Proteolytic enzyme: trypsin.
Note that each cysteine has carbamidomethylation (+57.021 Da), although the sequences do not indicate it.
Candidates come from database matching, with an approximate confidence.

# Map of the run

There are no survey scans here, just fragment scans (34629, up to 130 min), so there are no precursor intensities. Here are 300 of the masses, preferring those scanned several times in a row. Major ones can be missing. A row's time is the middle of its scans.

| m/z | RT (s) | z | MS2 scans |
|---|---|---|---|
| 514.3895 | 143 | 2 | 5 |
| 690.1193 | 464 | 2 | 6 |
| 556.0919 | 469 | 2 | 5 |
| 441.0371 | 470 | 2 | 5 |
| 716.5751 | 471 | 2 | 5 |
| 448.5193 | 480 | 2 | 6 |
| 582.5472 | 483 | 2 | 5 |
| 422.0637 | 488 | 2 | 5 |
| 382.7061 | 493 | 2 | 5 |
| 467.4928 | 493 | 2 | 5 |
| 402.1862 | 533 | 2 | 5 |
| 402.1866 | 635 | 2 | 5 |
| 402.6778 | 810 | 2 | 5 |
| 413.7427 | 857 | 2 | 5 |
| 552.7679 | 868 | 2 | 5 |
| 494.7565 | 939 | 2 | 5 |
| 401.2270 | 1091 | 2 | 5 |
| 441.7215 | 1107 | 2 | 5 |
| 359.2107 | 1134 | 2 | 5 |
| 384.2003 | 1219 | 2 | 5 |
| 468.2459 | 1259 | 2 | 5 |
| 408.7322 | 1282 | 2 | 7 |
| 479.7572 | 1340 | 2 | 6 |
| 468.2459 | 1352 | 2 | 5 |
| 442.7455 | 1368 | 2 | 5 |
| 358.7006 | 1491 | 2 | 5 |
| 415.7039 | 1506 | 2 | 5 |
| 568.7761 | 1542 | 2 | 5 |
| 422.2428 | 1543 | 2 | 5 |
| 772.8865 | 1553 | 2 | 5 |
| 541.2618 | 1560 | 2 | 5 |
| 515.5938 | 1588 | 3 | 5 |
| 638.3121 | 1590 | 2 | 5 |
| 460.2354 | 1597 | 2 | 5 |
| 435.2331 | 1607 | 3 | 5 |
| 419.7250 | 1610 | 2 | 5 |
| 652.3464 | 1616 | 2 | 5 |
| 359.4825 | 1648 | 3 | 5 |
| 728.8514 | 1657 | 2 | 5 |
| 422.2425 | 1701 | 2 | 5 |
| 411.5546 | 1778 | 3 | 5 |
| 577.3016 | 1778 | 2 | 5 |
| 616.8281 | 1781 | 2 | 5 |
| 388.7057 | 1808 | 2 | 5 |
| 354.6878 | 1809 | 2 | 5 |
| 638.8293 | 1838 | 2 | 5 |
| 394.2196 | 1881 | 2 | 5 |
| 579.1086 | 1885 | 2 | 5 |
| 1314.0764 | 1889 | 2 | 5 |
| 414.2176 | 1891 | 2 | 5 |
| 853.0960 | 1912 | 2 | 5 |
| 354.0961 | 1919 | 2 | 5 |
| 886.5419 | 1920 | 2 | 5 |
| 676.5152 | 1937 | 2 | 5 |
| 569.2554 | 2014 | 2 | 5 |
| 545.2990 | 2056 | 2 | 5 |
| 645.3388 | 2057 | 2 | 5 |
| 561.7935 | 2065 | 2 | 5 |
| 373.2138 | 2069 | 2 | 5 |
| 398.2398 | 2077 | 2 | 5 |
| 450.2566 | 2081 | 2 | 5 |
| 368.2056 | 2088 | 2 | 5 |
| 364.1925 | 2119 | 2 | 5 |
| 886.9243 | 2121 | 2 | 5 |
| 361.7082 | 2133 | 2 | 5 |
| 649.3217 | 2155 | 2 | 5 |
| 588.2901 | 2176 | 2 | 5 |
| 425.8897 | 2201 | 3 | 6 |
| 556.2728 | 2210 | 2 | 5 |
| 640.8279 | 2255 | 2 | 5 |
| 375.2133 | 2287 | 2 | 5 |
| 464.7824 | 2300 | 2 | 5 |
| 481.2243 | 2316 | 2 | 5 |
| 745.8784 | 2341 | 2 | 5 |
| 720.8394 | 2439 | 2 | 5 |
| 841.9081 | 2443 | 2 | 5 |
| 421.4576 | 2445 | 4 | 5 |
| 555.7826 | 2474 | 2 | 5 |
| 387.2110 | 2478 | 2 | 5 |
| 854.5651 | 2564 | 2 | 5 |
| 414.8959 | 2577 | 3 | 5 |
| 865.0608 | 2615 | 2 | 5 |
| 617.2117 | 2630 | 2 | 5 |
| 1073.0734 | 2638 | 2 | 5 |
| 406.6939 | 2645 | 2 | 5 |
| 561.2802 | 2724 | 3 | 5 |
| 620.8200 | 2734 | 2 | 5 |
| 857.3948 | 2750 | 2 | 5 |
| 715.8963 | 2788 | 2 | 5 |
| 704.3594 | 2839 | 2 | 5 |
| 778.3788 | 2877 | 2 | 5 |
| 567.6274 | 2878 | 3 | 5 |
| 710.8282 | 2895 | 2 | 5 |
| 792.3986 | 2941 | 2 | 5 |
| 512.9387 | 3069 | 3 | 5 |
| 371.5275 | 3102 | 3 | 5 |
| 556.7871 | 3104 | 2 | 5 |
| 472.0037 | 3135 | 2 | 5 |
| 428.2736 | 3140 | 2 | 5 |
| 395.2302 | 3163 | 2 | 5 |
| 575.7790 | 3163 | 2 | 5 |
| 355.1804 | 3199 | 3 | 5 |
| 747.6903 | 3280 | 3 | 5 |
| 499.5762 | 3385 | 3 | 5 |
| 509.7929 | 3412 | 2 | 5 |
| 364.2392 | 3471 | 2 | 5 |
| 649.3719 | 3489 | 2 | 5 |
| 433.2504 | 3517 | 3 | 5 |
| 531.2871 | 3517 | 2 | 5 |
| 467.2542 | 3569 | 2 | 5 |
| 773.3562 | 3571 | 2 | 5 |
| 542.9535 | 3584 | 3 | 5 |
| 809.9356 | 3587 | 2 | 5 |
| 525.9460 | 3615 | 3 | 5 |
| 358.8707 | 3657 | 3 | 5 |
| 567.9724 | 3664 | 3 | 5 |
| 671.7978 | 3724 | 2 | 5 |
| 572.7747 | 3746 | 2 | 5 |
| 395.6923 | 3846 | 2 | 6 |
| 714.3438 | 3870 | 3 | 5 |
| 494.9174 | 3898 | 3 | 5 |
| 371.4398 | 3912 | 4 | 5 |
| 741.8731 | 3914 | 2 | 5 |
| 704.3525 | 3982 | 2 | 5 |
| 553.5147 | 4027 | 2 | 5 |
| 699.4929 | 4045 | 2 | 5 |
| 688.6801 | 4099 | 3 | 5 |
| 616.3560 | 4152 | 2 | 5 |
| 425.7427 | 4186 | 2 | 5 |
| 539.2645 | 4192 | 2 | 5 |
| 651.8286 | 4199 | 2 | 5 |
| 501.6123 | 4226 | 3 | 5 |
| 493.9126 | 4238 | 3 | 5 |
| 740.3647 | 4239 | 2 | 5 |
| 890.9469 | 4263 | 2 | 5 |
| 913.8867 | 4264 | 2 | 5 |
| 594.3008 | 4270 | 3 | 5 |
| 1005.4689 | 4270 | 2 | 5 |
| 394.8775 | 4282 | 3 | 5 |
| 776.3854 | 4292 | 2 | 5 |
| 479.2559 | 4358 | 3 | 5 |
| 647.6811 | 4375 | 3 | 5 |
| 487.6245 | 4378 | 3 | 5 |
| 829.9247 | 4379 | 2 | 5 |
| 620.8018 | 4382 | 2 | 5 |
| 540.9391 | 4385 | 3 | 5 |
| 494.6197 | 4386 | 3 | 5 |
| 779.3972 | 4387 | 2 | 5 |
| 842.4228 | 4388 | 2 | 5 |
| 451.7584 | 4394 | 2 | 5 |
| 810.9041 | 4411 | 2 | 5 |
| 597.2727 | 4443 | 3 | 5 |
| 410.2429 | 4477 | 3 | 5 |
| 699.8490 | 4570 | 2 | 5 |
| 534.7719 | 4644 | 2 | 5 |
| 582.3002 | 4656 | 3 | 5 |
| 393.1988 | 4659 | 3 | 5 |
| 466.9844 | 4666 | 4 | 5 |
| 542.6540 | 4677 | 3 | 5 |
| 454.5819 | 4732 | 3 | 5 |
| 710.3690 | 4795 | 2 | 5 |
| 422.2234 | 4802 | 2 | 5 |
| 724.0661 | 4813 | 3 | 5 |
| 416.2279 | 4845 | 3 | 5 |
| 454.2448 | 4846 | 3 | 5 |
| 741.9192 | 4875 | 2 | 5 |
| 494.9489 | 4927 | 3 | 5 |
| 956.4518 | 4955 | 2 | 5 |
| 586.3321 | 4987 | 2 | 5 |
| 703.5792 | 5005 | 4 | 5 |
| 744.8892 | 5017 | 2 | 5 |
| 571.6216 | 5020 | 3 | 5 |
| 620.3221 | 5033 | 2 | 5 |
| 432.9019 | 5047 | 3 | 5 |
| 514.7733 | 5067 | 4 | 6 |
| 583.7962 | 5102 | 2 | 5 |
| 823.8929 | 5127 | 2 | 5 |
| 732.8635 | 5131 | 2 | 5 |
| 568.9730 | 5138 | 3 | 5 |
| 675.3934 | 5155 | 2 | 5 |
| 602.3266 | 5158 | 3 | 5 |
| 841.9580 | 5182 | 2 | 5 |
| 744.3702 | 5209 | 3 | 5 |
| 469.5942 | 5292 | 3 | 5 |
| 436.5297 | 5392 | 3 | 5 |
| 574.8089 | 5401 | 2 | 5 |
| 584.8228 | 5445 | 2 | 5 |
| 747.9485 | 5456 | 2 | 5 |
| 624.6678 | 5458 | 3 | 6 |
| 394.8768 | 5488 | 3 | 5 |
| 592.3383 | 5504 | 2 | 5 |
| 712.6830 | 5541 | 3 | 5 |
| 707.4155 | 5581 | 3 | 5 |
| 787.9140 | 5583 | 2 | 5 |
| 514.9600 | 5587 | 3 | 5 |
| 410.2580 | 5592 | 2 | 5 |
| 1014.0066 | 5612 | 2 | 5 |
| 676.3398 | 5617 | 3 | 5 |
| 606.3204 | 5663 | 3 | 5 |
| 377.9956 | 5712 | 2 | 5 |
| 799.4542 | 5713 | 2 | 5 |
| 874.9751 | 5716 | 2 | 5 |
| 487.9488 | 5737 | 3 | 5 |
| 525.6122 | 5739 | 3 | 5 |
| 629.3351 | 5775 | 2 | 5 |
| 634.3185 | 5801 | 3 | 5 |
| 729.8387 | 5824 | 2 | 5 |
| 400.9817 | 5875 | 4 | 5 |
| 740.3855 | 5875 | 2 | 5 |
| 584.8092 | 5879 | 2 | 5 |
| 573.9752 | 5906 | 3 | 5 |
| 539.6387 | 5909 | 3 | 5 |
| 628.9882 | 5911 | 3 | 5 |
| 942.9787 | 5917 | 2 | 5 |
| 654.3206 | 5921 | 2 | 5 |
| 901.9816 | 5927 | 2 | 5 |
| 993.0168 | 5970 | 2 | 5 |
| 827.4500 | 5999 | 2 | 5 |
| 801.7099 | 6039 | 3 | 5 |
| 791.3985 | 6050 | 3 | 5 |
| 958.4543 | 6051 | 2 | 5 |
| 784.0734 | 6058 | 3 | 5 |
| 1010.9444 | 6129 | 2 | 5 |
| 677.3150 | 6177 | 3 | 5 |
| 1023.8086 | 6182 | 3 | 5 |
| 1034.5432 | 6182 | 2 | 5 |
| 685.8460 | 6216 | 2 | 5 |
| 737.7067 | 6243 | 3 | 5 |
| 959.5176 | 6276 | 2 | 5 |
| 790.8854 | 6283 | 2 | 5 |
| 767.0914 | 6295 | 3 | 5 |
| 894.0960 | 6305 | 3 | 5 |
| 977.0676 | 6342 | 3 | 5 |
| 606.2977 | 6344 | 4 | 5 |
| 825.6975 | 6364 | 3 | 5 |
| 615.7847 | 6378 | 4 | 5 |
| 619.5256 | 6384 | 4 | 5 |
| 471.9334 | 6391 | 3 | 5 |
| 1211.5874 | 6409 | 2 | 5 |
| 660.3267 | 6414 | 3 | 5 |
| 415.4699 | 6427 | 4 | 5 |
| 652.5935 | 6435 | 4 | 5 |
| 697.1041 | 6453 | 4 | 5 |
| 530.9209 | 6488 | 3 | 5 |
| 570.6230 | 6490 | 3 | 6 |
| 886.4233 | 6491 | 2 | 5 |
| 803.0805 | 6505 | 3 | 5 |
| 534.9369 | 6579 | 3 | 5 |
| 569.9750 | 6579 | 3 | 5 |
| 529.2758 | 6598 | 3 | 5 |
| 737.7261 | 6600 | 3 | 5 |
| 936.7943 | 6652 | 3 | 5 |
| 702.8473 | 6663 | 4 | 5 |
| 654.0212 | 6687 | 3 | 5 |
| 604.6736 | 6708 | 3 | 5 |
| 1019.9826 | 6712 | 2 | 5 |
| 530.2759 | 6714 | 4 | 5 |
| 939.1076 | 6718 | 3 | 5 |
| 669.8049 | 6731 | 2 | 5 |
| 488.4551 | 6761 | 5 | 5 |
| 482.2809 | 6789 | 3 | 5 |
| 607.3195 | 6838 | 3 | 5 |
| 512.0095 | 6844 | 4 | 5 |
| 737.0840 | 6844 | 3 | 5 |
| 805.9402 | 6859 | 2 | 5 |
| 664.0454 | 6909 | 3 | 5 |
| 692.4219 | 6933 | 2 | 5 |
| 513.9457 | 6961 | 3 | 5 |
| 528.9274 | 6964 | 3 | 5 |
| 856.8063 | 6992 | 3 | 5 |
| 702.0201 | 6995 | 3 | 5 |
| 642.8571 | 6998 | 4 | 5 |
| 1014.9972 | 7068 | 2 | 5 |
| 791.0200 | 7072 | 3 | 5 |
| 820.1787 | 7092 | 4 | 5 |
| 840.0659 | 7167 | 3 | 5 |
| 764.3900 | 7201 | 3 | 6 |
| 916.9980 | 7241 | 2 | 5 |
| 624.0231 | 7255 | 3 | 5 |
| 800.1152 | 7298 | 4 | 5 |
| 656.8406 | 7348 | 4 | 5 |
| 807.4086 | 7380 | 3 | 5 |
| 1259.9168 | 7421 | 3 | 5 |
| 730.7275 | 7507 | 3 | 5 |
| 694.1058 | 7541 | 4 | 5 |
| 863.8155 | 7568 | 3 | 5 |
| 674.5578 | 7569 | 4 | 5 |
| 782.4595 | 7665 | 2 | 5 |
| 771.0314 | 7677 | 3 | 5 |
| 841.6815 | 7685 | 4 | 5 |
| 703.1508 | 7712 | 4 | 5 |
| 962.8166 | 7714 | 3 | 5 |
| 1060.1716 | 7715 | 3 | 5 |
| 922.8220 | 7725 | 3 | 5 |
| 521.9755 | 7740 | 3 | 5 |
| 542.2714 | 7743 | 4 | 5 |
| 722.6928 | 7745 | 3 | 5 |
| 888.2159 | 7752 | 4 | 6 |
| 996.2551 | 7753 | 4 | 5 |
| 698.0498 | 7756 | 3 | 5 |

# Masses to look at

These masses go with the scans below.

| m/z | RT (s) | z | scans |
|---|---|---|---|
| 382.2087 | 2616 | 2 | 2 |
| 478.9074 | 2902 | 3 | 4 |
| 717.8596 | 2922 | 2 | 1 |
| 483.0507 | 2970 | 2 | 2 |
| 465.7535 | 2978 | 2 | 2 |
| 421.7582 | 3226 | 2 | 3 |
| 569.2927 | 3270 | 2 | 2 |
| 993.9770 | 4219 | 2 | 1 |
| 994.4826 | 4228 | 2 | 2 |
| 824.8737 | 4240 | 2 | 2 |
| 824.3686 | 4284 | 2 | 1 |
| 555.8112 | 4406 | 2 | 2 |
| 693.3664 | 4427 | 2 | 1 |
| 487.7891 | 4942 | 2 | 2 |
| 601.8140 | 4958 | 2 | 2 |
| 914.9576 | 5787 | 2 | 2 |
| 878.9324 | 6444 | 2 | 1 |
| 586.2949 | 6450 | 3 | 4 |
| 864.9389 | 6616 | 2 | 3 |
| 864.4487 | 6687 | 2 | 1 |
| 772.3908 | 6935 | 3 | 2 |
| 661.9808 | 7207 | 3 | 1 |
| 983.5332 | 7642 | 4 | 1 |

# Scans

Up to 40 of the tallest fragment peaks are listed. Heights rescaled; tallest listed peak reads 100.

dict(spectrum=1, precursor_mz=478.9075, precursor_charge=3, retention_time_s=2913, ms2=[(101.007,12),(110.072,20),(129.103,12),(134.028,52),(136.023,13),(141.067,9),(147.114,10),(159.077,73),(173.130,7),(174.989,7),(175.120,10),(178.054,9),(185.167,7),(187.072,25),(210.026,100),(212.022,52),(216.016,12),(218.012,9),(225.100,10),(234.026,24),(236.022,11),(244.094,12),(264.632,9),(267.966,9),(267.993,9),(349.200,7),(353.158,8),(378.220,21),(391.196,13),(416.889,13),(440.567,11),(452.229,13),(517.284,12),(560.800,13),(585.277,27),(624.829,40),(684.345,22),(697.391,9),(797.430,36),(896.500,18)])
Possible peptides:
#1 DAGASHVIVGHSER | confident
Labelled peaks: 110.07 [Imm-H] | 159.08 [a2] | 175.12 [y1] | 187.07 [b2] | 225.10 [int(SH)] | 244.09 [b3] | 264.63 [y4(2+)] | 353.16 [int(GASH)] | 391.20 [y3] | 416.89 [y12(3+)] | 440.57 [y13(3+)] | 517.28 [y9(2+)] | 560.80 [y10(2+)] | 585.28 [y5] | 624.83 [y12(2+)] | 684.35 [y6] | 797.43 [y7] | 896.50 [y8]

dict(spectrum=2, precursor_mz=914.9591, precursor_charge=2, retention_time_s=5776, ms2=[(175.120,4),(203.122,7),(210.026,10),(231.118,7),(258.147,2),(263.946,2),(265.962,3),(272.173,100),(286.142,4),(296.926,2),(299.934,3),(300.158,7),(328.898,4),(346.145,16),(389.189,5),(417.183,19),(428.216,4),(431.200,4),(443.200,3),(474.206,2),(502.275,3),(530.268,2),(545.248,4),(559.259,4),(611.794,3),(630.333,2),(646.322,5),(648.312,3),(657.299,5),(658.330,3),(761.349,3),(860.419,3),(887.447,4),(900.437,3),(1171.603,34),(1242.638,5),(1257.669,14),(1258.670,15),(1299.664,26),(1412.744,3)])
Possible peptides:
#1 MVDAIGAPTLVDTSADPR | confident
Labelled peaks: 175.12 [y1] | 203.12 [a2] | 231.12 [b2] | 272.17 [y2] | 286.14 [int(VDA)] | 300.16 [int(DAI)] | 346.15 [b3] | 389.19 [a4] | 417.18 [b4] | 502.28 [a5] | 530.27 [b5] | 630.33 [a7] | 646.32 [y6] | 658.33 [b7] | 761.35 [y7] | 860.42 [y8] | 1171.60 [y11] | 1242.64 [y12] | 1299.66 [y13] | 1412.74 [y14]

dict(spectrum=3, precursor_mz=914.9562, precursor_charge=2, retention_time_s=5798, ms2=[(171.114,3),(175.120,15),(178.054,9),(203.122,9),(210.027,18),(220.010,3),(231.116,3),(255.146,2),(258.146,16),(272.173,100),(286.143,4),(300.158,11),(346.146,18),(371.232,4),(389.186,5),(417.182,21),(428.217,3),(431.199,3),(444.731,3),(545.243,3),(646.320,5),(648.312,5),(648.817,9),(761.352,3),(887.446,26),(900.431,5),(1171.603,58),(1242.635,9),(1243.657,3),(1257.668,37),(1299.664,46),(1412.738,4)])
Same precursor as scan 2 and at about the same time. Recurring here: scan 2's y1, y2, y6, y7, y11, y12, y13 and y14.
Possible peptides:
#1 MVDAIGAPTLVDTSADPR | confident
Labelled peaks: 171.11 [int(IG)] | 175.12 [y1] | 203.12 [a2] | 231.12 [b2] | 255.15 [y2-NH3] | 272.17 [y2] | 286.14 [int(VDA)] | 300.16 [int(DAI)] | 346.15 [b3] | 389.19 [a4] | 417.18 [b4] | 646.32 [y6] | 761.35 [y7] | 1171.60 [y11] | 1242.64 [y12] | 1299.66 [y13] | 1412.74 [y14]

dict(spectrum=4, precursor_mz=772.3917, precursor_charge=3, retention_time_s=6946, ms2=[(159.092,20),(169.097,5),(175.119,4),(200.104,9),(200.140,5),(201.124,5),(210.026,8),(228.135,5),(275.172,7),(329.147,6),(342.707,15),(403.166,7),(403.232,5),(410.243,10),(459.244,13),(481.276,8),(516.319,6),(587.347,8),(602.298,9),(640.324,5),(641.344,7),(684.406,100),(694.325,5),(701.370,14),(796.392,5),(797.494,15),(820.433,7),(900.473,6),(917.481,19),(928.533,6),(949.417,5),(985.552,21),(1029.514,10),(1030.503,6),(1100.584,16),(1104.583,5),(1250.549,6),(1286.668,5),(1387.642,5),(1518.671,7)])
Possible peptides:
#1 AKCEIVAQEWDGMIPALQAGK | confident
Labelled peaks: 159.09 [Imm-W] | 169.10 [int(PA)] | 200.10 [int(AQ)] | 200.14 [b2] | 275.17 [y3] | 329.15 [int(AQE)] | 342.71 [y7(2+)] | 403.17 [int(CEI)] | 403.23 [y4] | 410.24 [int(PALQ)] | 481.28 [int(PALQA)] | 516.32 [y5] | 587.35 [y6] | 602.30 [b5] | 684.41 [y7] | 694.33 [b12(2+)] | 701.37 [b6] | 797.49 [y8] | 900.47 [b8] | 928.53 [y9] | 985.55 [y10] | 1029.51 [b9] | 1100.58 [y11] | 1286.67 [y12] | 1387.64 [b12] | 1518.67 [b13]

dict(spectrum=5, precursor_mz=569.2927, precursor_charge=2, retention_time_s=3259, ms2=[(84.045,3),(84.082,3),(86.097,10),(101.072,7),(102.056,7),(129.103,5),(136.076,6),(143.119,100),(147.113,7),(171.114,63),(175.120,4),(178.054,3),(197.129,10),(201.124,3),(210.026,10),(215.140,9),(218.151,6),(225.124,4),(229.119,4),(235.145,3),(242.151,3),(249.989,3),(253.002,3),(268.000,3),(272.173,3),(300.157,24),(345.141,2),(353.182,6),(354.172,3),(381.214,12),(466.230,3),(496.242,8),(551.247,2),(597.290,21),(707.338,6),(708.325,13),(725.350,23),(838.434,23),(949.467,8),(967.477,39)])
Possible peptides:
#1 AVEIQTDYAK | confident
Labelled peaks: 84.05 [Imm-E-H2O] | 84.08 [Imm-K-NH3] | 86.10 [Imm-L/I] | 101.07 [Imm-Q] | 102.06 [Imm-E] | 129.10 [y1-H2O] | 136.08 [Imm-Y] | 143.12 [a2] | 147.11 [y1] | 171.11 [b2] | 201.12 [y2-NH3] | 218.15 [y2] | 229.12 [int(VE)] | 242.15 [int(IQ)] | 300.16 [b3] | 345.14 [int(QTD)] | 354.17 [y6-H2O(2+)] | 381.21 [y3] | 496.24 [y4] | 597.29 [y5] | 707.34 [y6-H2O] | 708.33 [y6-NH3] | 725.35 [y6] | 838.43 [y7] | 949.47 [y8-H2O] | 967.48 [y8]

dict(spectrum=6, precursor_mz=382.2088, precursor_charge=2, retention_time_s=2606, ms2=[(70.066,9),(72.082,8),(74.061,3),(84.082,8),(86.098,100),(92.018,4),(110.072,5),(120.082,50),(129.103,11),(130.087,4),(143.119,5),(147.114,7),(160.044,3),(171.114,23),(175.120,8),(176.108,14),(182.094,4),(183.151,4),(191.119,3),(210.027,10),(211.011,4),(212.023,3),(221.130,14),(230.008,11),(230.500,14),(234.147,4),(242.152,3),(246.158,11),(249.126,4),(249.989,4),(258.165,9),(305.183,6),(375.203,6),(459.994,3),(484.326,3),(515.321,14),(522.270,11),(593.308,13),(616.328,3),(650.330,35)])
Possible peptides:
#1 LGAFEAR | confident
Labelled peaks: 86.10 [Imm-L/I] | 120.08 [Imm-F] | 143.12 [a2] | 171.11 [b2] | 175.12 [y1] | 242.15 [b3] | 246.16 [y2] | 375.20 [y3] | 522.27 [y4] | 593.31 [y5] | 650.33 [y6]

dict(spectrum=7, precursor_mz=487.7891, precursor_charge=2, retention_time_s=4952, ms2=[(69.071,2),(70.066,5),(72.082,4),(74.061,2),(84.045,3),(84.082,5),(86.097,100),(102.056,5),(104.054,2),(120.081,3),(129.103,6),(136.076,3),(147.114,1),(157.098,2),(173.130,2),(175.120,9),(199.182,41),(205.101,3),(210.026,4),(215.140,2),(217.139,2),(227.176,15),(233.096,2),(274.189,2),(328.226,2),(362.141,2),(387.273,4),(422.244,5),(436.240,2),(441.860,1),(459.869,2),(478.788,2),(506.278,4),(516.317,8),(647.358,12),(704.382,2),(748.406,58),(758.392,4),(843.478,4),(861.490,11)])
Possible peptides:
#1 ILTMELVR | confident
Labelled peaks: 72.08 [Imm-V] | 74.06 [Imm-T] | 84.05 [Imm-E-H2O] | 86.10 [Imm-L/I] | 102.06 [Imm-E] | 104.05 [Imm-M] | 175.12 [y1] | 199.18 [a2] | 205.10 [int(TM-CO)] | 215.14 [int(LT)] | 227.18 [b2] | 233.10 [int(TM)] | 274.19 [y2] | 328.23 [b3] | 362.14 [int(TME)] | 387.27 [y3] | 422.24 [y7-H2O(2+)] | 478.79 [p-H2O(2+)] | 516.32 [y4] | 647.36 [y5] | 748.41 [y6] | 843.48 [y7-H2O] | 861.49 [y7]

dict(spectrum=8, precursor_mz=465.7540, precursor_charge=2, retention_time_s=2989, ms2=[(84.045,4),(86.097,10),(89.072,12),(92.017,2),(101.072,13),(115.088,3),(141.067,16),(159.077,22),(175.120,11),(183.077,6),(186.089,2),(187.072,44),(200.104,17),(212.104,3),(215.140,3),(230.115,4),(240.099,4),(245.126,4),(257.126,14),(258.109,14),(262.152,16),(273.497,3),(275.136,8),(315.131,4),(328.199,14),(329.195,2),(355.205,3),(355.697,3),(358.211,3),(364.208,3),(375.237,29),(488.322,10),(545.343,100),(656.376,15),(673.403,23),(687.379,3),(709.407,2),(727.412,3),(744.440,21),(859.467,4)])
Possible peptides:
#1 ADAQGILSR | confident
Labelled peaks: 84.05 [Imm-Q-NH3] | 86.10 [Imm-L/I] | 101.07 [Imm-Q] | 159.08 [a2] | 175.12 [y1] | 186.09 [int(QG)] | 187.07 [b2] | 200.10 [int(AQ)] | 230.12 [a3] | 240.10 [b3-H2O] | 245.13 [y2-NH3] | 257.13 [int(AQG)] | 258.11 [b3] | 262.15 [y2] | 315.13 [int(DAQ)] | 328.20 [y6-H2O(2+)] | 358.21 [y3-NH3] | 364.21 [y7-NH3(2+)] | 375.24 [y3] | 488.32 [y4] | 545.34 [y5] | 656.38 [y6-NH3] | 673.40 [y6] | 727.41 [y7-NH3] | 744.44 [y7] | 859.47 [y8]

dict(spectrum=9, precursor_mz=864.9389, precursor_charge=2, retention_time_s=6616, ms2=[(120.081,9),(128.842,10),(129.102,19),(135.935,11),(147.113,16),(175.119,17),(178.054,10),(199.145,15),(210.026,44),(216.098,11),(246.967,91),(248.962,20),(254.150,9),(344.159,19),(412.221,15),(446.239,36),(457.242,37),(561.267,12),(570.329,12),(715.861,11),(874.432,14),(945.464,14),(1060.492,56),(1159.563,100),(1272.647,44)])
Possible peptides:
#1 TGGQLIVDALEAN[Deamidated]GVDR | confident
Labelled peaks: 175.12 [y1] | 216.10 [b3] | 344.16 [b4] | 446.24 [y4] | 457.24 [b5] | 561.27 [y5] | 570.33 [b6] | 874.43 [y8] | 945.46 [y9] | 1060.49 [y10] | 1159.56 [y11] | 1272.65 [y12]

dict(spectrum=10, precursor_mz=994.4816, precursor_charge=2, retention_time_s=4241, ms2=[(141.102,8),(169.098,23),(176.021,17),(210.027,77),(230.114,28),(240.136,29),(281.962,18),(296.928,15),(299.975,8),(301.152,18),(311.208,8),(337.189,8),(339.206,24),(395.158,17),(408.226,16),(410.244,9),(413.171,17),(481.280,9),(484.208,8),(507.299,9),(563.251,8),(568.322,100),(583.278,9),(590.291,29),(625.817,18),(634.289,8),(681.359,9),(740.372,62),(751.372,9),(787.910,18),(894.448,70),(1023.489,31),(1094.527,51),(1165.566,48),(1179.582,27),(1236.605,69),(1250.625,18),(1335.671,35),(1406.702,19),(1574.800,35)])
Possible peptides:
#1 EDPAPAAVAAAEPNDPAPQR with an M+1 precursor | probable
Labelled peaks: 141.10 [int(PA-CO)] | 169.10 [int(PA)] | 240.14 [int(APA)] | 337.19 [int(PAPA)] | 339.21 [int(PAAV)] | 395.16 [b4-H2O] | 408.23 [int(PAPAA)] | 410.24 [int(PAAVA)] | 413.17 [b4] | 481.28 [int(PAAVAA)] | 507.30 [int(PAPAAV)] | 563.25 [b6-H2O] | 568.32 [y5] | 634.29 [b7-H2O] | 751.37 [b8] | 787.91 [y16(2+)] | 894.45 [y8] | 1023.49 [y9] | 1094.53 [y10] | 1165.57 [y11] | 1236.61 [y12] | 1335.67 [y13] | 1406.70 [y14] | 1574.80 [y16]

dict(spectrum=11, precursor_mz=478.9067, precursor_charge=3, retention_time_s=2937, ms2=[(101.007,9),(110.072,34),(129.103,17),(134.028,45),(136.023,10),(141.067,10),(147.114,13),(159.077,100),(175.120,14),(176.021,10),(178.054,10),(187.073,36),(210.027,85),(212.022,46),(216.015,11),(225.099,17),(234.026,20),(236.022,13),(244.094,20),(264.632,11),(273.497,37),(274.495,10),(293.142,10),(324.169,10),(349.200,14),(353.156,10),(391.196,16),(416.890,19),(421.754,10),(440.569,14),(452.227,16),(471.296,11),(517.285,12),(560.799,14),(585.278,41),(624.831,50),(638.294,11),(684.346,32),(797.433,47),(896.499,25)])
Same precursor as scan 1 and at about the same time. Recurring here: scan 1's y6, y7, y8, y9(2+), y10(2+), y12(2+), y12(3+) and y13(3+).
Possible peptides:
#1 DAGASHVIVGHSER | confident
Labelled peaks: 110.07 [Imm-H] | 159.08 [a2] | 175.12 [y1] | 187.07 [b2] | 225.10 [int(SH)] | 244.09 [b3] | 264.63 [y4(2+)] | 293.14 [y5(2+)] | 324.17 [int(SHV)] | 391.20 [y3] | 416.89 [y12(3+)] | 440.57 [y13(3+)] | 517.29 [y9(2+)] | 560.80 [y10(2+)] | 585.28 [y5] | 624.83 [y12(2+)] | 638.29 [b7] | 684.35 [y6] | 797.43 [y7] | 896.50 [y8]

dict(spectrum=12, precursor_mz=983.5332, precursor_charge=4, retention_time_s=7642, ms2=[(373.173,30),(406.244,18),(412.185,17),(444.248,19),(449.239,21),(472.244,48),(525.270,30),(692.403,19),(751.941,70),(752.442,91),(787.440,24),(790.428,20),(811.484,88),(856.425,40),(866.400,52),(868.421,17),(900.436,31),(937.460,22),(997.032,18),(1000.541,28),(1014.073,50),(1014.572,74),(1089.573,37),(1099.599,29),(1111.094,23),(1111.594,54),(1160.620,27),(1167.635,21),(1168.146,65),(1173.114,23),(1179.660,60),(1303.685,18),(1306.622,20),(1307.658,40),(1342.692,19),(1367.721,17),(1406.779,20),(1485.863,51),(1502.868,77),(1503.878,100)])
Possible peptides:
#1 TDVGVPLIALAEYEVPAYPADQLPPELAAIPAVKPGSR with an M+3 precursor | possible
Labelled peaks: 373.17 [b4] | 406.24 [y8(2+)] | 412.19 [int(PADQ)] | 444.25 [a5] | 472.24 [b5] | 525.27 [int(PADQL)] | 751.94 [y15(2+)] | 752.44 [y15(2+) M+1] | 811.48 [y8] | 1014.07 [y20(2+)] | 1014.57 [y20(2+) M+1] | 1179.66 [b12] | 1485.86 [y15-NH3] | 1502.87 [y15] | 1503.88 [y15 M+1]

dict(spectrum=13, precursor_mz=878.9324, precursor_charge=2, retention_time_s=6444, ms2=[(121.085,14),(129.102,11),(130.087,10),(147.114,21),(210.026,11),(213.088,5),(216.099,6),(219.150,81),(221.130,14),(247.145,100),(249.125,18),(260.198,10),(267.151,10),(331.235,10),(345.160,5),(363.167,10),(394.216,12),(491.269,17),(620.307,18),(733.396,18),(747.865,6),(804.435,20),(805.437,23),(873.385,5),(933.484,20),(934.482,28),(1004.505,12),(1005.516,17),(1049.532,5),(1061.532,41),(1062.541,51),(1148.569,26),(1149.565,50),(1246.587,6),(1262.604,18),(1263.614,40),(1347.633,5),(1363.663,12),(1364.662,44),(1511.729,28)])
Possible peptides:
#1 VFFTNSGAEALECAIK | confident
Labelled peaks: 129.10 [y1-H2O] | 130.09 [y1-NH3] | 147.11 [y1] | 216.10 [int(TN)] | 219.15 [a2] | 221.13 [int(FT-CO)] | 247.15 [b2] | 249.13 [int(FT)] | 260.20 [y2] | 331.24 [y3] | 345.16 [int(CAI)] | 363.17 [int(FTN)] | 394.22 [b3] | 491.27 [y4] | 620.31 [y5] | 733.40 [y6] | 804.44 [y7] | 933.48 [y8] | 1004.51 [y9] | 1061.53 [y10] | 1062.54 [y10 M+1] | 1148.57 [y11] | 1262.60 [y12] | 1363.66 [y13]

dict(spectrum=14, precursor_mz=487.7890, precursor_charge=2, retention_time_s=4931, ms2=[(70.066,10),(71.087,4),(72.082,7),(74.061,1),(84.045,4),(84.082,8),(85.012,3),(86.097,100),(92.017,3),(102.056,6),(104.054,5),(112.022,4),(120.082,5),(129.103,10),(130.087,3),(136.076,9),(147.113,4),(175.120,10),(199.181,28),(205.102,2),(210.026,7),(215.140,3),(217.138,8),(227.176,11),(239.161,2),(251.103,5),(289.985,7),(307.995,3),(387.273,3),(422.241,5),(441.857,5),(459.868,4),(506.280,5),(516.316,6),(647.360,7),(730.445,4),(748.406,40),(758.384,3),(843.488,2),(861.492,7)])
The same precursor as scan 7 and at about the same time. The peaks in common include that scan's b2, y1, y3, y4, y5, y6 and y7.
Possible peptides:
#1 ILTMELVR | confident
Labelled peaks: 72.08 [Imm-V] | 74.06 [Imm-T] | 84.05 [Imm-E-H2O] | 86.10 [Imm-L/I] | 102.06 [Imm-E] | 104.05 [Imm-M] | 175.12 [y1] | 199.18 [a2] | 215.14 [int(LT)] | 227.18 [b2] | 387.27 [y3] | 422.24 [y7-H2O(2+)] | 516.32 [y4] | 647.36 [y5] | 748.41 [y6] | 861.49 [y7]

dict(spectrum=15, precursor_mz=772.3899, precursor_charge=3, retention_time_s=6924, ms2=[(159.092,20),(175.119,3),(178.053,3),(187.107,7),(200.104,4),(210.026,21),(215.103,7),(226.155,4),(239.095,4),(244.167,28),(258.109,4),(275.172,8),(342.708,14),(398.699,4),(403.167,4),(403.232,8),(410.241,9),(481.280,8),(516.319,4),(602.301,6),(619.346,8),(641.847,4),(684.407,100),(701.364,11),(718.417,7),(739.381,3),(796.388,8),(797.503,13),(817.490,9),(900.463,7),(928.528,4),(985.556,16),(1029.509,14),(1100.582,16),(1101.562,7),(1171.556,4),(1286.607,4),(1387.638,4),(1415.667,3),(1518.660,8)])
Same precursor as scan 4 and at about the same time. The peaks in common include scan 4's y4, y5, y7, y7(2+), y8, y9, y10 and y11.
Possible peptides:
#1 AKCEIVAQEWDGMIPALQAGK | confident
Labelled peaks: 159.09 [Imm-W] | 187.11 [y2-NH3] | 200.10 [int(AQ)] | 258.11 [int(QE)] | 275.17 [y3] | 342.71 [y7(2+)] | 403.17 [int(CEI)] | 403.23 [y4] | 410.24 [int(PALQ)] | 481.28 [int(PALQA)] | 516.32 [y5] | 602.30 [b5] | 684.41 [y7] | 701.36 [b6] | 797.50 [y8] | 900.46 [b8] | 928.53 [y9] | 985.56 [y10] | 1029.51 [b9] | 1100.58 [y11] | 1387.64 [b12] | 1518.66 [b13]

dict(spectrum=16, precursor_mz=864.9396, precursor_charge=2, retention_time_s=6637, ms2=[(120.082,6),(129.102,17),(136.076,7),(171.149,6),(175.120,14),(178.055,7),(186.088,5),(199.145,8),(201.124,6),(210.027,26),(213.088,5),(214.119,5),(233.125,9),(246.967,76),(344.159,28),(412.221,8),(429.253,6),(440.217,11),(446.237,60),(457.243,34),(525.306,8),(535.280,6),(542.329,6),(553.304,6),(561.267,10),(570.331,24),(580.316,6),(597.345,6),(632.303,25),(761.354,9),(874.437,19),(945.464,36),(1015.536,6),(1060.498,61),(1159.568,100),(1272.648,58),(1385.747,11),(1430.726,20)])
The same precursor as scan 9 and at about the same time. Shared peaks include scan 9's y1, y4, y5, y8, y9, y10, y11 and y12.
Possible peptides:
#1 TGGQLIVDALEAN[Deamidated]GVDR | confident
Labelled peaks: 175.12 [y1] | 186.09 [int(GQ)] | 344.16 [b4] | 440.22 [b5-NH3] | 446.24 [y4] | 457.24 [b5] | 553.30 [b6-NH3] | 561.27 [y5] | 570.33 [b6] | 632.30 [y6] | 761.35 [y7] | 874.44 [y8] | 945.46 [y9] | 1060.50 [y10] | 1159.57 [y11] | 1272.65 [y12] | 1385.75 [y13]

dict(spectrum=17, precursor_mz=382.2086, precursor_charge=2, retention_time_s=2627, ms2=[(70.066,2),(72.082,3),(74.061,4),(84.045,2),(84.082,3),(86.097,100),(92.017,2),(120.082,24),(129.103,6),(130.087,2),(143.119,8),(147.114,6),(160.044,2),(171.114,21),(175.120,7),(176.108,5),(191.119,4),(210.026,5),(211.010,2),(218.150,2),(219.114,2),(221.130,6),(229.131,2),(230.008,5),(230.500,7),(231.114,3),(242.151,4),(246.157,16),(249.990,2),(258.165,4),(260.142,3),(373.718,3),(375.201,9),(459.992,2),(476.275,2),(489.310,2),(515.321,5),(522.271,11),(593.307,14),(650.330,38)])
Same precursor as scan 6 and at about the same time. Shared peaks include that scan's b2, b3, y1, y2, y3, y4, y5 and y6.
Possible peptides:
#1 LGAFEAR | confident
Labelled peaks: 84.05 [Imm-E-H2O] | 86.10 [Imm-L/I] | 120.08 [Imm-F] | 143.12 [a2] | 171.11 [b2] | 175.12 [y1] | 191.12 [int(AF-CO)] | 219.11 [int(AF)] | 229.13 [y2-NH3] | 242.15 [b3] | 246.16 [y2] | 375.20 [y3] | 522.27 [y4] | 593.31 [y5] | 650.33 [y6]

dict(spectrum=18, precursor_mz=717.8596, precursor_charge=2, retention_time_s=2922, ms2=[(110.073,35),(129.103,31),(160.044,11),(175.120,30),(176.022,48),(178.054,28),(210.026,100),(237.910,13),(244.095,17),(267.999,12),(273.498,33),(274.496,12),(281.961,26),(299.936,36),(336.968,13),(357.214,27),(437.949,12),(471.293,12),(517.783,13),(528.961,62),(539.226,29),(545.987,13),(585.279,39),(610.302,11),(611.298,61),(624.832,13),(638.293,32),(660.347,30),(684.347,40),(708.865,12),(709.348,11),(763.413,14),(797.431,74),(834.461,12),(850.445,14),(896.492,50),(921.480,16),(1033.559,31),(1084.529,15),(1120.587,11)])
Same neutral mass as scan 1, at another charge and at about the same time. Recurring here: that scan's b3, y1, y5, y6, y7, y8 and y12(2+).
Possible peptides:
#1 DAGASHVIVGHSER | confident
Labelled peaks: 110.07 [Imm-H] | 175.12 [y1] | 244.10 [b3] | 539.23 [b6] | 585.28 [y5] | 610.30 [a7] | 624.83 [y12(2+)] | 638.29 [b7] | 660.35 [y13(2+)] | 684.35 [y6] | 708.87 [p-H2O(2+)] | 709.35 [p-NH3(2+)] | 797.43 [y7] | 850.45 [b9] | 896.49 [y8] | 1033.56 [y9] | 1120.59 [y10]

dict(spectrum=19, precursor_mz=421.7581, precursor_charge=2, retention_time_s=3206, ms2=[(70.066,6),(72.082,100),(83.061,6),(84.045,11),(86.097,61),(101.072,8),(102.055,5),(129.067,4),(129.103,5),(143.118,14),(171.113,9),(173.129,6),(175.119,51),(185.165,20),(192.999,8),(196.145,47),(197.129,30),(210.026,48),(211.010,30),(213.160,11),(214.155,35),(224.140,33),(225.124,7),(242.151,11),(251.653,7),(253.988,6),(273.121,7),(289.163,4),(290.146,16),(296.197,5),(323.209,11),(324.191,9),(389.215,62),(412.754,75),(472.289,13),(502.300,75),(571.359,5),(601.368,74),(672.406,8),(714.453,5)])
Possible peptides:
#1 QLVIVDR | confident
Labelled peaks: 72.08 [Imm-V] | 84.05 [Imm-Q-NH3] | 86.10 [Imm-L/I] | 101.07 [a1] | 175.12 [y1] | 185.17 [int(LV-CO)] | 213.16 [int(LV)] | 214.16 [a2] | 224.14 [b2-H2O] | 225.12 [b2-NH3] | 242.15 [b2] | 251.65 [y4(2+)] | 273.12 [y2-NH3] | 290.15 [y2] | 323.21 [b3-H2O] | 324.19 [b3-NH3] | 389.22 [y3] | 412.75 [p-H2O(2+)] | 502.30 [y4] | 601.37 [y5] | 714.45 [y6]

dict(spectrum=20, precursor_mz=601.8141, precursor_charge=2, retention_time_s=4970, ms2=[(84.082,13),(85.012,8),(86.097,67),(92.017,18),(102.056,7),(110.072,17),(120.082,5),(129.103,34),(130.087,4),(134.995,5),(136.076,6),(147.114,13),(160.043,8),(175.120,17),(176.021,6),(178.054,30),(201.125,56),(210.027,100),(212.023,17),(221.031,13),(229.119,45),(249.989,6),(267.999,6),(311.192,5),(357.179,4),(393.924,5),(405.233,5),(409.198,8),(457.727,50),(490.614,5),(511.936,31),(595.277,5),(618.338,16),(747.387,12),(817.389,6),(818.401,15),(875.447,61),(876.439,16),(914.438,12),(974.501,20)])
Possible peptides:
#1 DIVGAENVVMR | confident
Labelled peaks: 86.10 [Imm-L/I] | 102.06 [Imm-E] | 175.12 [y1] | 201.13 [a2] | 229.12 [b2] | 357.18 [int(VGAE)] | 405.23 [y3] | 618.34 [y5] | 747.39 [y6] | 875.45 [y8] | 974.50 [y9]

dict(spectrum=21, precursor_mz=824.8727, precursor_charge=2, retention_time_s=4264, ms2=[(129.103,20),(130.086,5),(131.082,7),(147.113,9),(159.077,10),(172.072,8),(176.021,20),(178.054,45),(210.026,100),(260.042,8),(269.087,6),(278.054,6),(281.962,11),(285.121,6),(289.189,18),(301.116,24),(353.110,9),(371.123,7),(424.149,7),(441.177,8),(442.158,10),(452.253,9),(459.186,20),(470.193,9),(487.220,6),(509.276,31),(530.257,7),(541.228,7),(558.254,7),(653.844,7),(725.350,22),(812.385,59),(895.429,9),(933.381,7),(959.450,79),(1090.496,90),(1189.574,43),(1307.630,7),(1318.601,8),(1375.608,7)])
Possible peptides:
#1 ASNGEVMFSSEGYAAK with an M+1 precursor | confident
Labelled peaks: 129.10 [y1-H2O] | 130.09 [y1-NH3] | 131.08 [a2] | 147.11 [y1] | 159.08 [b2] | 172.07 [int(NG)] | 289.19 [y3] | 301.12 [int(NGE)] | 441.18 [b5-H2O] | 442.16 [b5-NH3] | 452.25 [y4] | 459.19 [b5] | 509.28 [y5] | 530.26 [a6] | 541.23 [b6-NH3] | 558.25 [b6] | 725.35 [y7] | 812.39 [y8] | 959.45 [y9] | 1090.50 [y10] | 1189.57 [y11] | 1318.60 [y12] | 1375.61 [y13]

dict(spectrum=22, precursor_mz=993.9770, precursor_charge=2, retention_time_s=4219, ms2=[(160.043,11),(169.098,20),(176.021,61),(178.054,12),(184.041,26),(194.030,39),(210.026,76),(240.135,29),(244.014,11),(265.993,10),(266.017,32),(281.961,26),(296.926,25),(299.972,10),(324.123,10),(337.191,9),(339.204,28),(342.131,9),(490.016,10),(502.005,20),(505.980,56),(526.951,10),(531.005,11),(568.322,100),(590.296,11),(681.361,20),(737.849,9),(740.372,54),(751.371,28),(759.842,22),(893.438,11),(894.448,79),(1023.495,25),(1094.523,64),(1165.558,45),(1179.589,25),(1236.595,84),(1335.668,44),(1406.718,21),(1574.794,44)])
Possible peptides:
#1 EDPAPAAVAAAEPNDPAPQR | confident
Labelled peaks: 169.10 [int(PA)] | 240.14 [int(APA)] | 324.12 [b3-H2O] | 337.19 [int(PAPA)] | 339.20 [int(PAAV)] | 342.13 [b3] | 568.32 [y5] | 751.37 [b8] | 893.44 [b10] | 894.45 [y8] | 1023.50 [y9] | 1094.52 [y10] | 1165.56 [y11] | 1236.60 [y12] | 1335.67 [y13] | 1406.72 [y14] | 1574.79 [y16]

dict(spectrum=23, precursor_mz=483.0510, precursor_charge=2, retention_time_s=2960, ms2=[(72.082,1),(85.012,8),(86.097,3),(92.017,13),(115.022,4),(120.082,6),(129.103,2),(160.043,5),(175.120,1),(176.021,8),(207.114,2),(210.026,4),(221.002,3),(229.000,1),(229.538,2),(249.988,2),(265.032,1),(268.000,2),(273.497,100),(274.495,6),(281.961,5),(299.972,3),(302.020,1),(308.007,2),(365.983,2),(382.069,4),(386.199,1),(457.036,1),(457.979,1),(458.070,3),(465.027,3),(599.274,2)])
Possible peptides: none found

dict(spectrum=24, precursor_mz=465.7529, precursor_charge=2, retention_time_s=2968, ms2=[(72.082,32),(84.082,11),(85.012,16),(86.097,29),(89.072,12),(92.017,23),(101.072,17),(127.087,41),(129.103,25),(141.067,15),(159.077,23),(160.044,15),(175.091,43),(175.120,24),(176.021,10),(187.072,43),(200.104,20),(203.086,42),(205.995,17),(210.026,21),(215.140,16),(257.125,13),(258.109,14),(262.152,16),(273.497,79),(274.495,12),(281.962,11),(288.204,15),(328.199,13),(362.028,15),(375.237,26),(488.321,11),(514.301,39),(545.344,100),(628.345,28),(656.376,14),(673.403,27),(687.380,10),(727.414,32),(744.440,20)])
Same precursor as scan 8 and at about the same time. The peaks in common include scan 8's b3, y1, y2, y3, y4, y5, y6 and y7.
Possible peptides:
#1 ADAQGILSR | confident
Labelled peaks: 86.10 [Imm-L/I] | 101.07 [Imm-Q] | 159.08 [a2] | 175.12 [y1] | 187.07 [b2] | 257.13 [int(AQG)] | 258.11 [b3] | 262.15 [y2] | 328.20 [y6-H2O(2+)] | 375.24 [y3] | 488.32 [y4] | 545.34 [y5] | 656.38 [y6-NH3] | 673.40 [y6] | 727.41 [y7-NH3] | 744.44 [y7]

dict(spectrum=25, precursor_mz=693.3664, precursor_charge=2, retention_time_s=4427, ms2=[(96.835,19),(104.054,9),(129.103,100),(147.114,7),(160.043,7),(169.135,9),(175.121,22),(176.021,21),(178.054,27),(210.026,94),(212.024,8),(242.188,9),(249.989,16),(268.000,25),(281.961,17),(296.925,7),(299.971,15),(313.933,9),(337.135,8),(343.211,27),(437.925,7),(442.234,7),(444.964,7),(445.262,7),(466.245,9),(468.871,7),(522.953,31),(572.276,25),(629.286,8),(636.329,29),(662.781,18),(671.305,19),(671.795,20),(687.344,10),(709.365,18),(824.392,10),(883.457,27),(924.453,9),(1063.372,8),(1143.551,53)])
Possible peptides:
#1 LKGYVDKDFSGR with an M+1 precursor | confident
Labelled peaks: 175.12 [y1] | 242.19 [b2] | 466.25 [y4] | 572.28 [y10(2+)] | 636.33 [y11(2+)] | 709.37 [y6] | 824.39 [y7] | 1143.55 [y10]

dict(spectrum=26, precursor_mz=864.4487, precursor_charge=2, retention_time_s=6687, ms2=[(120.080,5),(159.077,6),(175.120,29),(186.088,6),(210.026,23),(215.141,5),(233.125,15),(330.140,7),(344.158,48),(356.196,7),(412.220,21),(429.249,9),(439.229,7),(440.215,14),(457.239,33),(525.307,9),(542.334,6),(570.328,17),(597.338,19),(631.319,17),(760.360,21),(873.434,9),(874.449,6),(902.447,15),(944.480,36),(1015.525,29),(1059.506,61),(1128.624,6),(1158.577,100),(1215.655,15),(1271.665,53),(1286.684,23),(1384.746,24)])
Relative to scan 9, this peptide measures about 0.98 Da lighter. The peaks in common include that scan's b4, b5, b6 and y1. Moved by the same mass: that scan's y8 to 873.43, y9 to 944.48, y10 to 1059.51, y11 to 1158.58, y12 to 1271.67.
Possible peptides:
#1 TGGQLIVDALEANGVDR | confident
Labelled peaks: 159.08 [b2] | 175.12 [y1] | 186.09 [int(GQ)] | 344.16 [b4] | 356.20 [int(GGQL)] | 429.25 [a5] | 439.23 [b5-H2O] | 440.22 [b5-NH3] | 457.24 [b5] | 542.33 [a6] | 570.33 [b6] | 631.32 [y6] | 760.36 [y7] | 873.43 [y8] | 944.48 [y9] | 1059.51 [y10] | 1158.58 [y11] | 1271.67 [y12] | 1384.75 [y13]

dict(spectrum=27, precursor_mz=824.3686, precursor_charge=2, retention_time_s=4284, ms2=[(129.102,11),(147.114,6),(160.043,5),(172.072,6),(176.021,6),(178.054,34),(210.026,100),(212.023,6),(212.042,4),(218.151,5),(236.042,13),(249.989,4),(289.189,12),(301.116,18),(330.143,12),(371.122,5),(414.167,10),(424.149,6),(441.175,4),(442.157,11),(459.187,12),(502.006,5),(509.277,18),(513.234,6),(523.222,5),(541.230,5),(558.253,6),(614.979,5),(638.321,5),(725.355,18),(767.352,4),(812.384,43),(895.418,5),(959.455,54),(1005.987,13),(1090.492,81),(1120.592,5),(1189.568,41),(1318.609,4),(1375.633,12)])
Possible peptides:
#1 ASNGEVMFSSEGYAAK | confident
Labelled peaks: 129.10 [y1-H2O] | 147.11 [y1] | 172.07 [int(NG)] | 218.15 [y2] | 289.19 [y3] | 301.12 [int(NGE)] | 330.14 [b4] | 441.18 [b5-H2O] | 442.16 [b5-NH3] | 459.19 [b5] | 509.28 [y5] | 541.23 [b6-NH3] | 558.25 [b6] | 638.32 [y6] | 725.36 [y7] | 812.38 [y8] | 959.46 [y9] | 1090.49 [y10] | 1189.57 [y11] | 1318.61 [y12] | 1375.63 [y13]

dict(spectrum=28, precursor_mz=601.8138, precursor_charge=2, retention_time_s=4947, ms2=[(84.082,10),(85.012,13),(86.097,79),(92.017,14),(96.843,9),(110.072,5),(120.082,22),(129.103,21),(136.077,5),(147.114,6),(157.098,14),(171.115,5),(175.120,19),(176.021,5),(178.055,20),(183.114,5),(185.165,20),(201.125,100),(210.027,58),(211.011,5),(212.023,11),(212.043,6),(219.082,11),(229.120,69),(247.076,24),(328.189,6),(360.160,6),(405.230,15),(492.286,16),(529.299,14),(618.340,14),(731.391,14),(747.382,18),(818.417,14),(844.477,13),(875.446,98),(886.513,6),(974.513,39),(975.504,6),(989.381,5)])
Same precursor as scan 20 and at about the same time. Recurring here: scan 20's b2, y1, y3, y5, y6, y8 and y9.
Possible peptides:
#1 DIVGAENVVMR | confident
Labelled peaks: 86.10 [Imm-L/I] | 129.10 [int(VG-CO)] | 157.10 [int(VG)] | 175.12 [y1] | 201.13 [a2] | 229.12 [b2] | 328.19 [b3] | 405.23 [y3] | 618.34 [y5] | 747.38 [y6] | 818.42 [y7] | 875.45 [y8] | 974.51 [y9]

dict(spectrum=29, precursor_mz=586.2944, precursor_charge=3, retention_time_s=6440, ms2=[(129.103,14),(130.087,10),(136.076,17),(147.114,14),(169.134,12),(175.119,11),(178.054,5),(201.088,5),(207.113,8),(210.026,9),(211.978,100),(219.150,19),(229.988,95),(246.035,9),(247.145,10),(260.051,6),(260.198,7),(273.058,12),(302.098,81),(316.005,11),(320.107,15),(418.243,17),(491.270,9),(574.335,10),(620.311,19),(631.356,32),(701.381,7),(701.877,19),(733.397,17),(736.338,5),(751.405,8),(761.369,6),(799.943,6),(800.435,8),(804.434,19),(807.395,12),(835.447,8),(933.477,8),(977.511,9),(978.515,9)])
The same neutral mass as scan 13, at another charge and at about the same time. The peaks in common include that scan's b2, y1, y2, y4, y5, y6, y7 and y8.
Possible peptides:
#1 VFFTNSGAEALECAIK | probable
Labelled peaks: 129.10 [y1-H2O] | 130.09 [y1-NH3] | 147.11 [y1] | 219.15 [a2] | 247.15 [b2] | 260.20 [y2] | 491.27 [y4] | 620.31 [y5] | 733.40 [y6] | 736.34 [b7-NH3] | 804.43 [y7] | 933.48 [y8]

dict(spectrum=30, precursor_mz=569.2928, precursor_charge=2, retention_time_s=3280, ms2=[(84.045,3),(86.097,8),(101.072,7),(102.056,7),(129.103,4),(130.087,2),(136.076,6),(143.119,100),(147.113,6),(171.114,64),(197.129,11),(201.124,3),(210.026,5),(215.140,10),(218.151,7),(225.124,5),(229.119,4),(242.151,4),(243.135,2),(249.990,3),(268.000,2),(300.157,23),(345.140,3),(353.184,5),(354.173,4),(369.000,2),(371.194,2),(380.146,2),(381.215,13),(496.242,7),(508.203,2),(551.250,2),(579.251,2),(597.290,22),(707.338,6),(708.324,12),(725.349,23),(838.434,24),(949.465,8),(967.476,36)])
The same precursor as scan 5 and at about the same time. The peaks in common include that scan's y1, y2, y3, y4, y5, y6, y7 and y8.
Possible peptides:
#1 AVEIQTDYAK | confident
Labelled peaks: 84.05 [Imm-E-H2O] | 86.10 [Imm-L/I] | 101.07 [Imm-Q] | 102.06 [Imm-E] | 129.10 [y1-H2O] | 130.09 [y1-NH3] | 136.08 [Imm-Y] | 143.12 [a2] | 147.11 [y1] | 171.11 [b2] | 201.12 [y2-NH3] | 215.14 [int(EI-CO)] | 218.15 [y2] | 225.12 [int(EI-H2O)] | 229.12 [int(VE)] | 242.15 [int(IQ)] | 243.14 [int(EI)] | 300.16 [b3] | 345.14 [int(QTD)] | 353.18 [int(EIQ-H2O)] | 354.17 [y6-H2O(2+)] | 371.19 [int(EIQ)] | 380.15 [int(TDY)] | 381.22 [y3] | 496.24 [y4] | 508.20 [int(QTDY)] | 597.29 [y5] | 707.34 [y6-H2O] | 708.32 [y6-NH3] | 725.35 [y6] | 838.43 [y7] | 949.47 [y8-H2O] | 967.48 [y8]

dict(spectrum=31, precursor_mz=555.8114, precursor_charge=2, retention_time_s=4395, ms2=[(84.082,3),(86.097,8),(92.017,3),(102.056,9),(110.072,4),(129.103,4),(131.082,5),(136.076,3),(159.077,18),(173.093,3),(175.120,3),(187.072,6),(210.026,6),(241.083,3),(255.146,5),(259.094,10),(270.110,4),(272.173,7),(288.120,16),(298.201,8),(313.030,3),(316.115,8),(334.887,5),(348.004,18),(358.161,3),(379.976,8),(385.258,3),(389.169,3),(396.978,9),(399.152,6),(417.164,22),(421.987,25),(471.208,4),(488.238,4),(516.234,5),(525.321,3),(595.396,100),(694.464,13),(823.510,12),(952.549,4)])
Possible peptides:
#1 TGEEVPILPR | confident
Labelled peaks: 86.10 [Imm-L/I] | 102.06 [Imm-E] | 131.08 [a2] | 159.08 [b2] | 175.12 [y1] | 187.07 [int(GE)] | 241.08 [int(EE-H2O)] | 255.15 [y2-NH3] | 259.09 [int(EE)] | 270.11 [b3-H2O] | 272.17 [y2] | 288.12 [b3] | 298.20 [y5(2+)] | 316.12 [int(GEE)] | 358.16 [int(EEV)] | 385.26 [y3] | 389.17 [a4] | 399.15 [b4-H2O] | 417.16 [b4] | 488.24 [a5] | 516.23 [b5] | 595.40 [y5] | 694.46 [y6] | 823.51 [y7] | 952.55 [y8]

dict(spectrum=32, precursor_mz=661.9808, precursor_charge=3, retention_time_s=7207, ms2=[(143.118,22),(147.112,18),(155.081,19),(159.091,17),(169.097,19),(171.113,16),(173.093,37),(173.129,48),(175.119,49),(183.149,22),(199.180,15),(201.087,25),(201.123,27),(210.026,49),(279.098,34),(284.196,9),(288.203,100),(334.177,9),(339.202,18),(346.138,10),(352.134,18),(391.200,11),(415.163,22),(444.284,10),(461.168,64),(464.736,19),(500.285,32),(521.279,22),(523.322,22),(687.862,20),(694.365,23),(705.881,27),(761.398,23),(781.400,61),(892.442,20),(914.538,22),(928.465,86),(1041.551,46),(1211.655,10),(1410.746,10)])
Possible peptides:
#1 EAYDMYGILFSGHPDLR | confident
Labelled peaks: 143.12 [int(GI-CO)] | 171.11 [int(GI)] | 173.09 [a2] | 175.12 [y1] | 201.09 [b2] | 279.10 [int(YD)] | 284.20 [int(GIL)] | 288.20 [y2] | 334.18 [int(YGI)] | 346.14 [b3-H2O] | 352.13 [int(MYG)] | 391.20 [y7(2+)] | 461.17 [b4-H2O] | 464.74 [y8(2+)] | 500.29 [y4] | 521.28 [y9(2+)] | 687.86 [y12(2+)] | 694.37 [y6] | 781.40 [y7] | 928.47 [y8] | 1041.55 [y9] | 1211.66 [y11]

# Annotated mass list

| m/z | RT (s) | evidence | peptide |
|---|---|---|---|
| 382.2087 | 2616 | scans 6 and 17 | LGAFEAR |
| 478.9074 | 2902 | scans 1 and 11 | DAGASHVIVGHSER |
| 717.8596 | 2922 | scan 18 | DAGASHVIVGHSER |
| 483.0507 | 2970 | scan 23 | no label |
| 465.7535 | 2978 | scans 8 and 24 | ADAQGILSR |
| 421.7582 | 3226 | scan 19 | QLVIVDR |
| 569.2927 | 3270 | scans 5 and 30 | AVEIQTDYAK |
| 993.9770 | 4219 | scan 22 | EDPAPAAVAAAEPNDPAPQR |
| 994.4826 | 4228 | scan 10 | EDPAPAAVAAAEPNDPAPQR with an M+1 precursor |
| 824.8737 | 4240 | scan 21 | ASNGEVMFSSEGYAAK with an M+1 precursor |
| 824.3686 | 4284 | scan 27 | ASNGEVMFSSEGYAAK |
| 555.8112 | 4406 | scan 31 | TGEEVPILPR |
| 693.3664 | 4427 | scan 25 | LKGYVDKDFSGR with an M+1 precursor |
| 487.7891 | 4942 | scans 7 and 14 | ILTMELVR |
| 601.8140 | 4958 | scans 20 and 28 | DIVGAENVVMR |
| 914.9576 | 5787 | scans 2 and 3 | MVDAIGAPTLVDTSADPR |
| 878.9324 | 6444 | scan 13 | VFFTNSGAEALECAIK |
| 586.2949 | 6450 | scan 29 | VFFTNSGAEALECAIK |
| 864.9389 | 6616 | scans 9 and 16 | TGGQLIVDALEAN[Deamidated]GVDR |
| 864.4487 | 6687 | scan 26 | TGGQLIVDALEANGVDR |
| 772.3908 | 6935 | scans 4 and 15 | AKCEIVAQEWDGMIPALQAGK |
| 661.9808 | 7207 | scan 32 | EAYDMYGILFSGHPDLR |
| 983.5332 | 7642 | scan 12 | TDVGVPLIALAEYEVPAYPADQLPPELAAIPAVKPGSR with an M+3 precursor (uncertain) |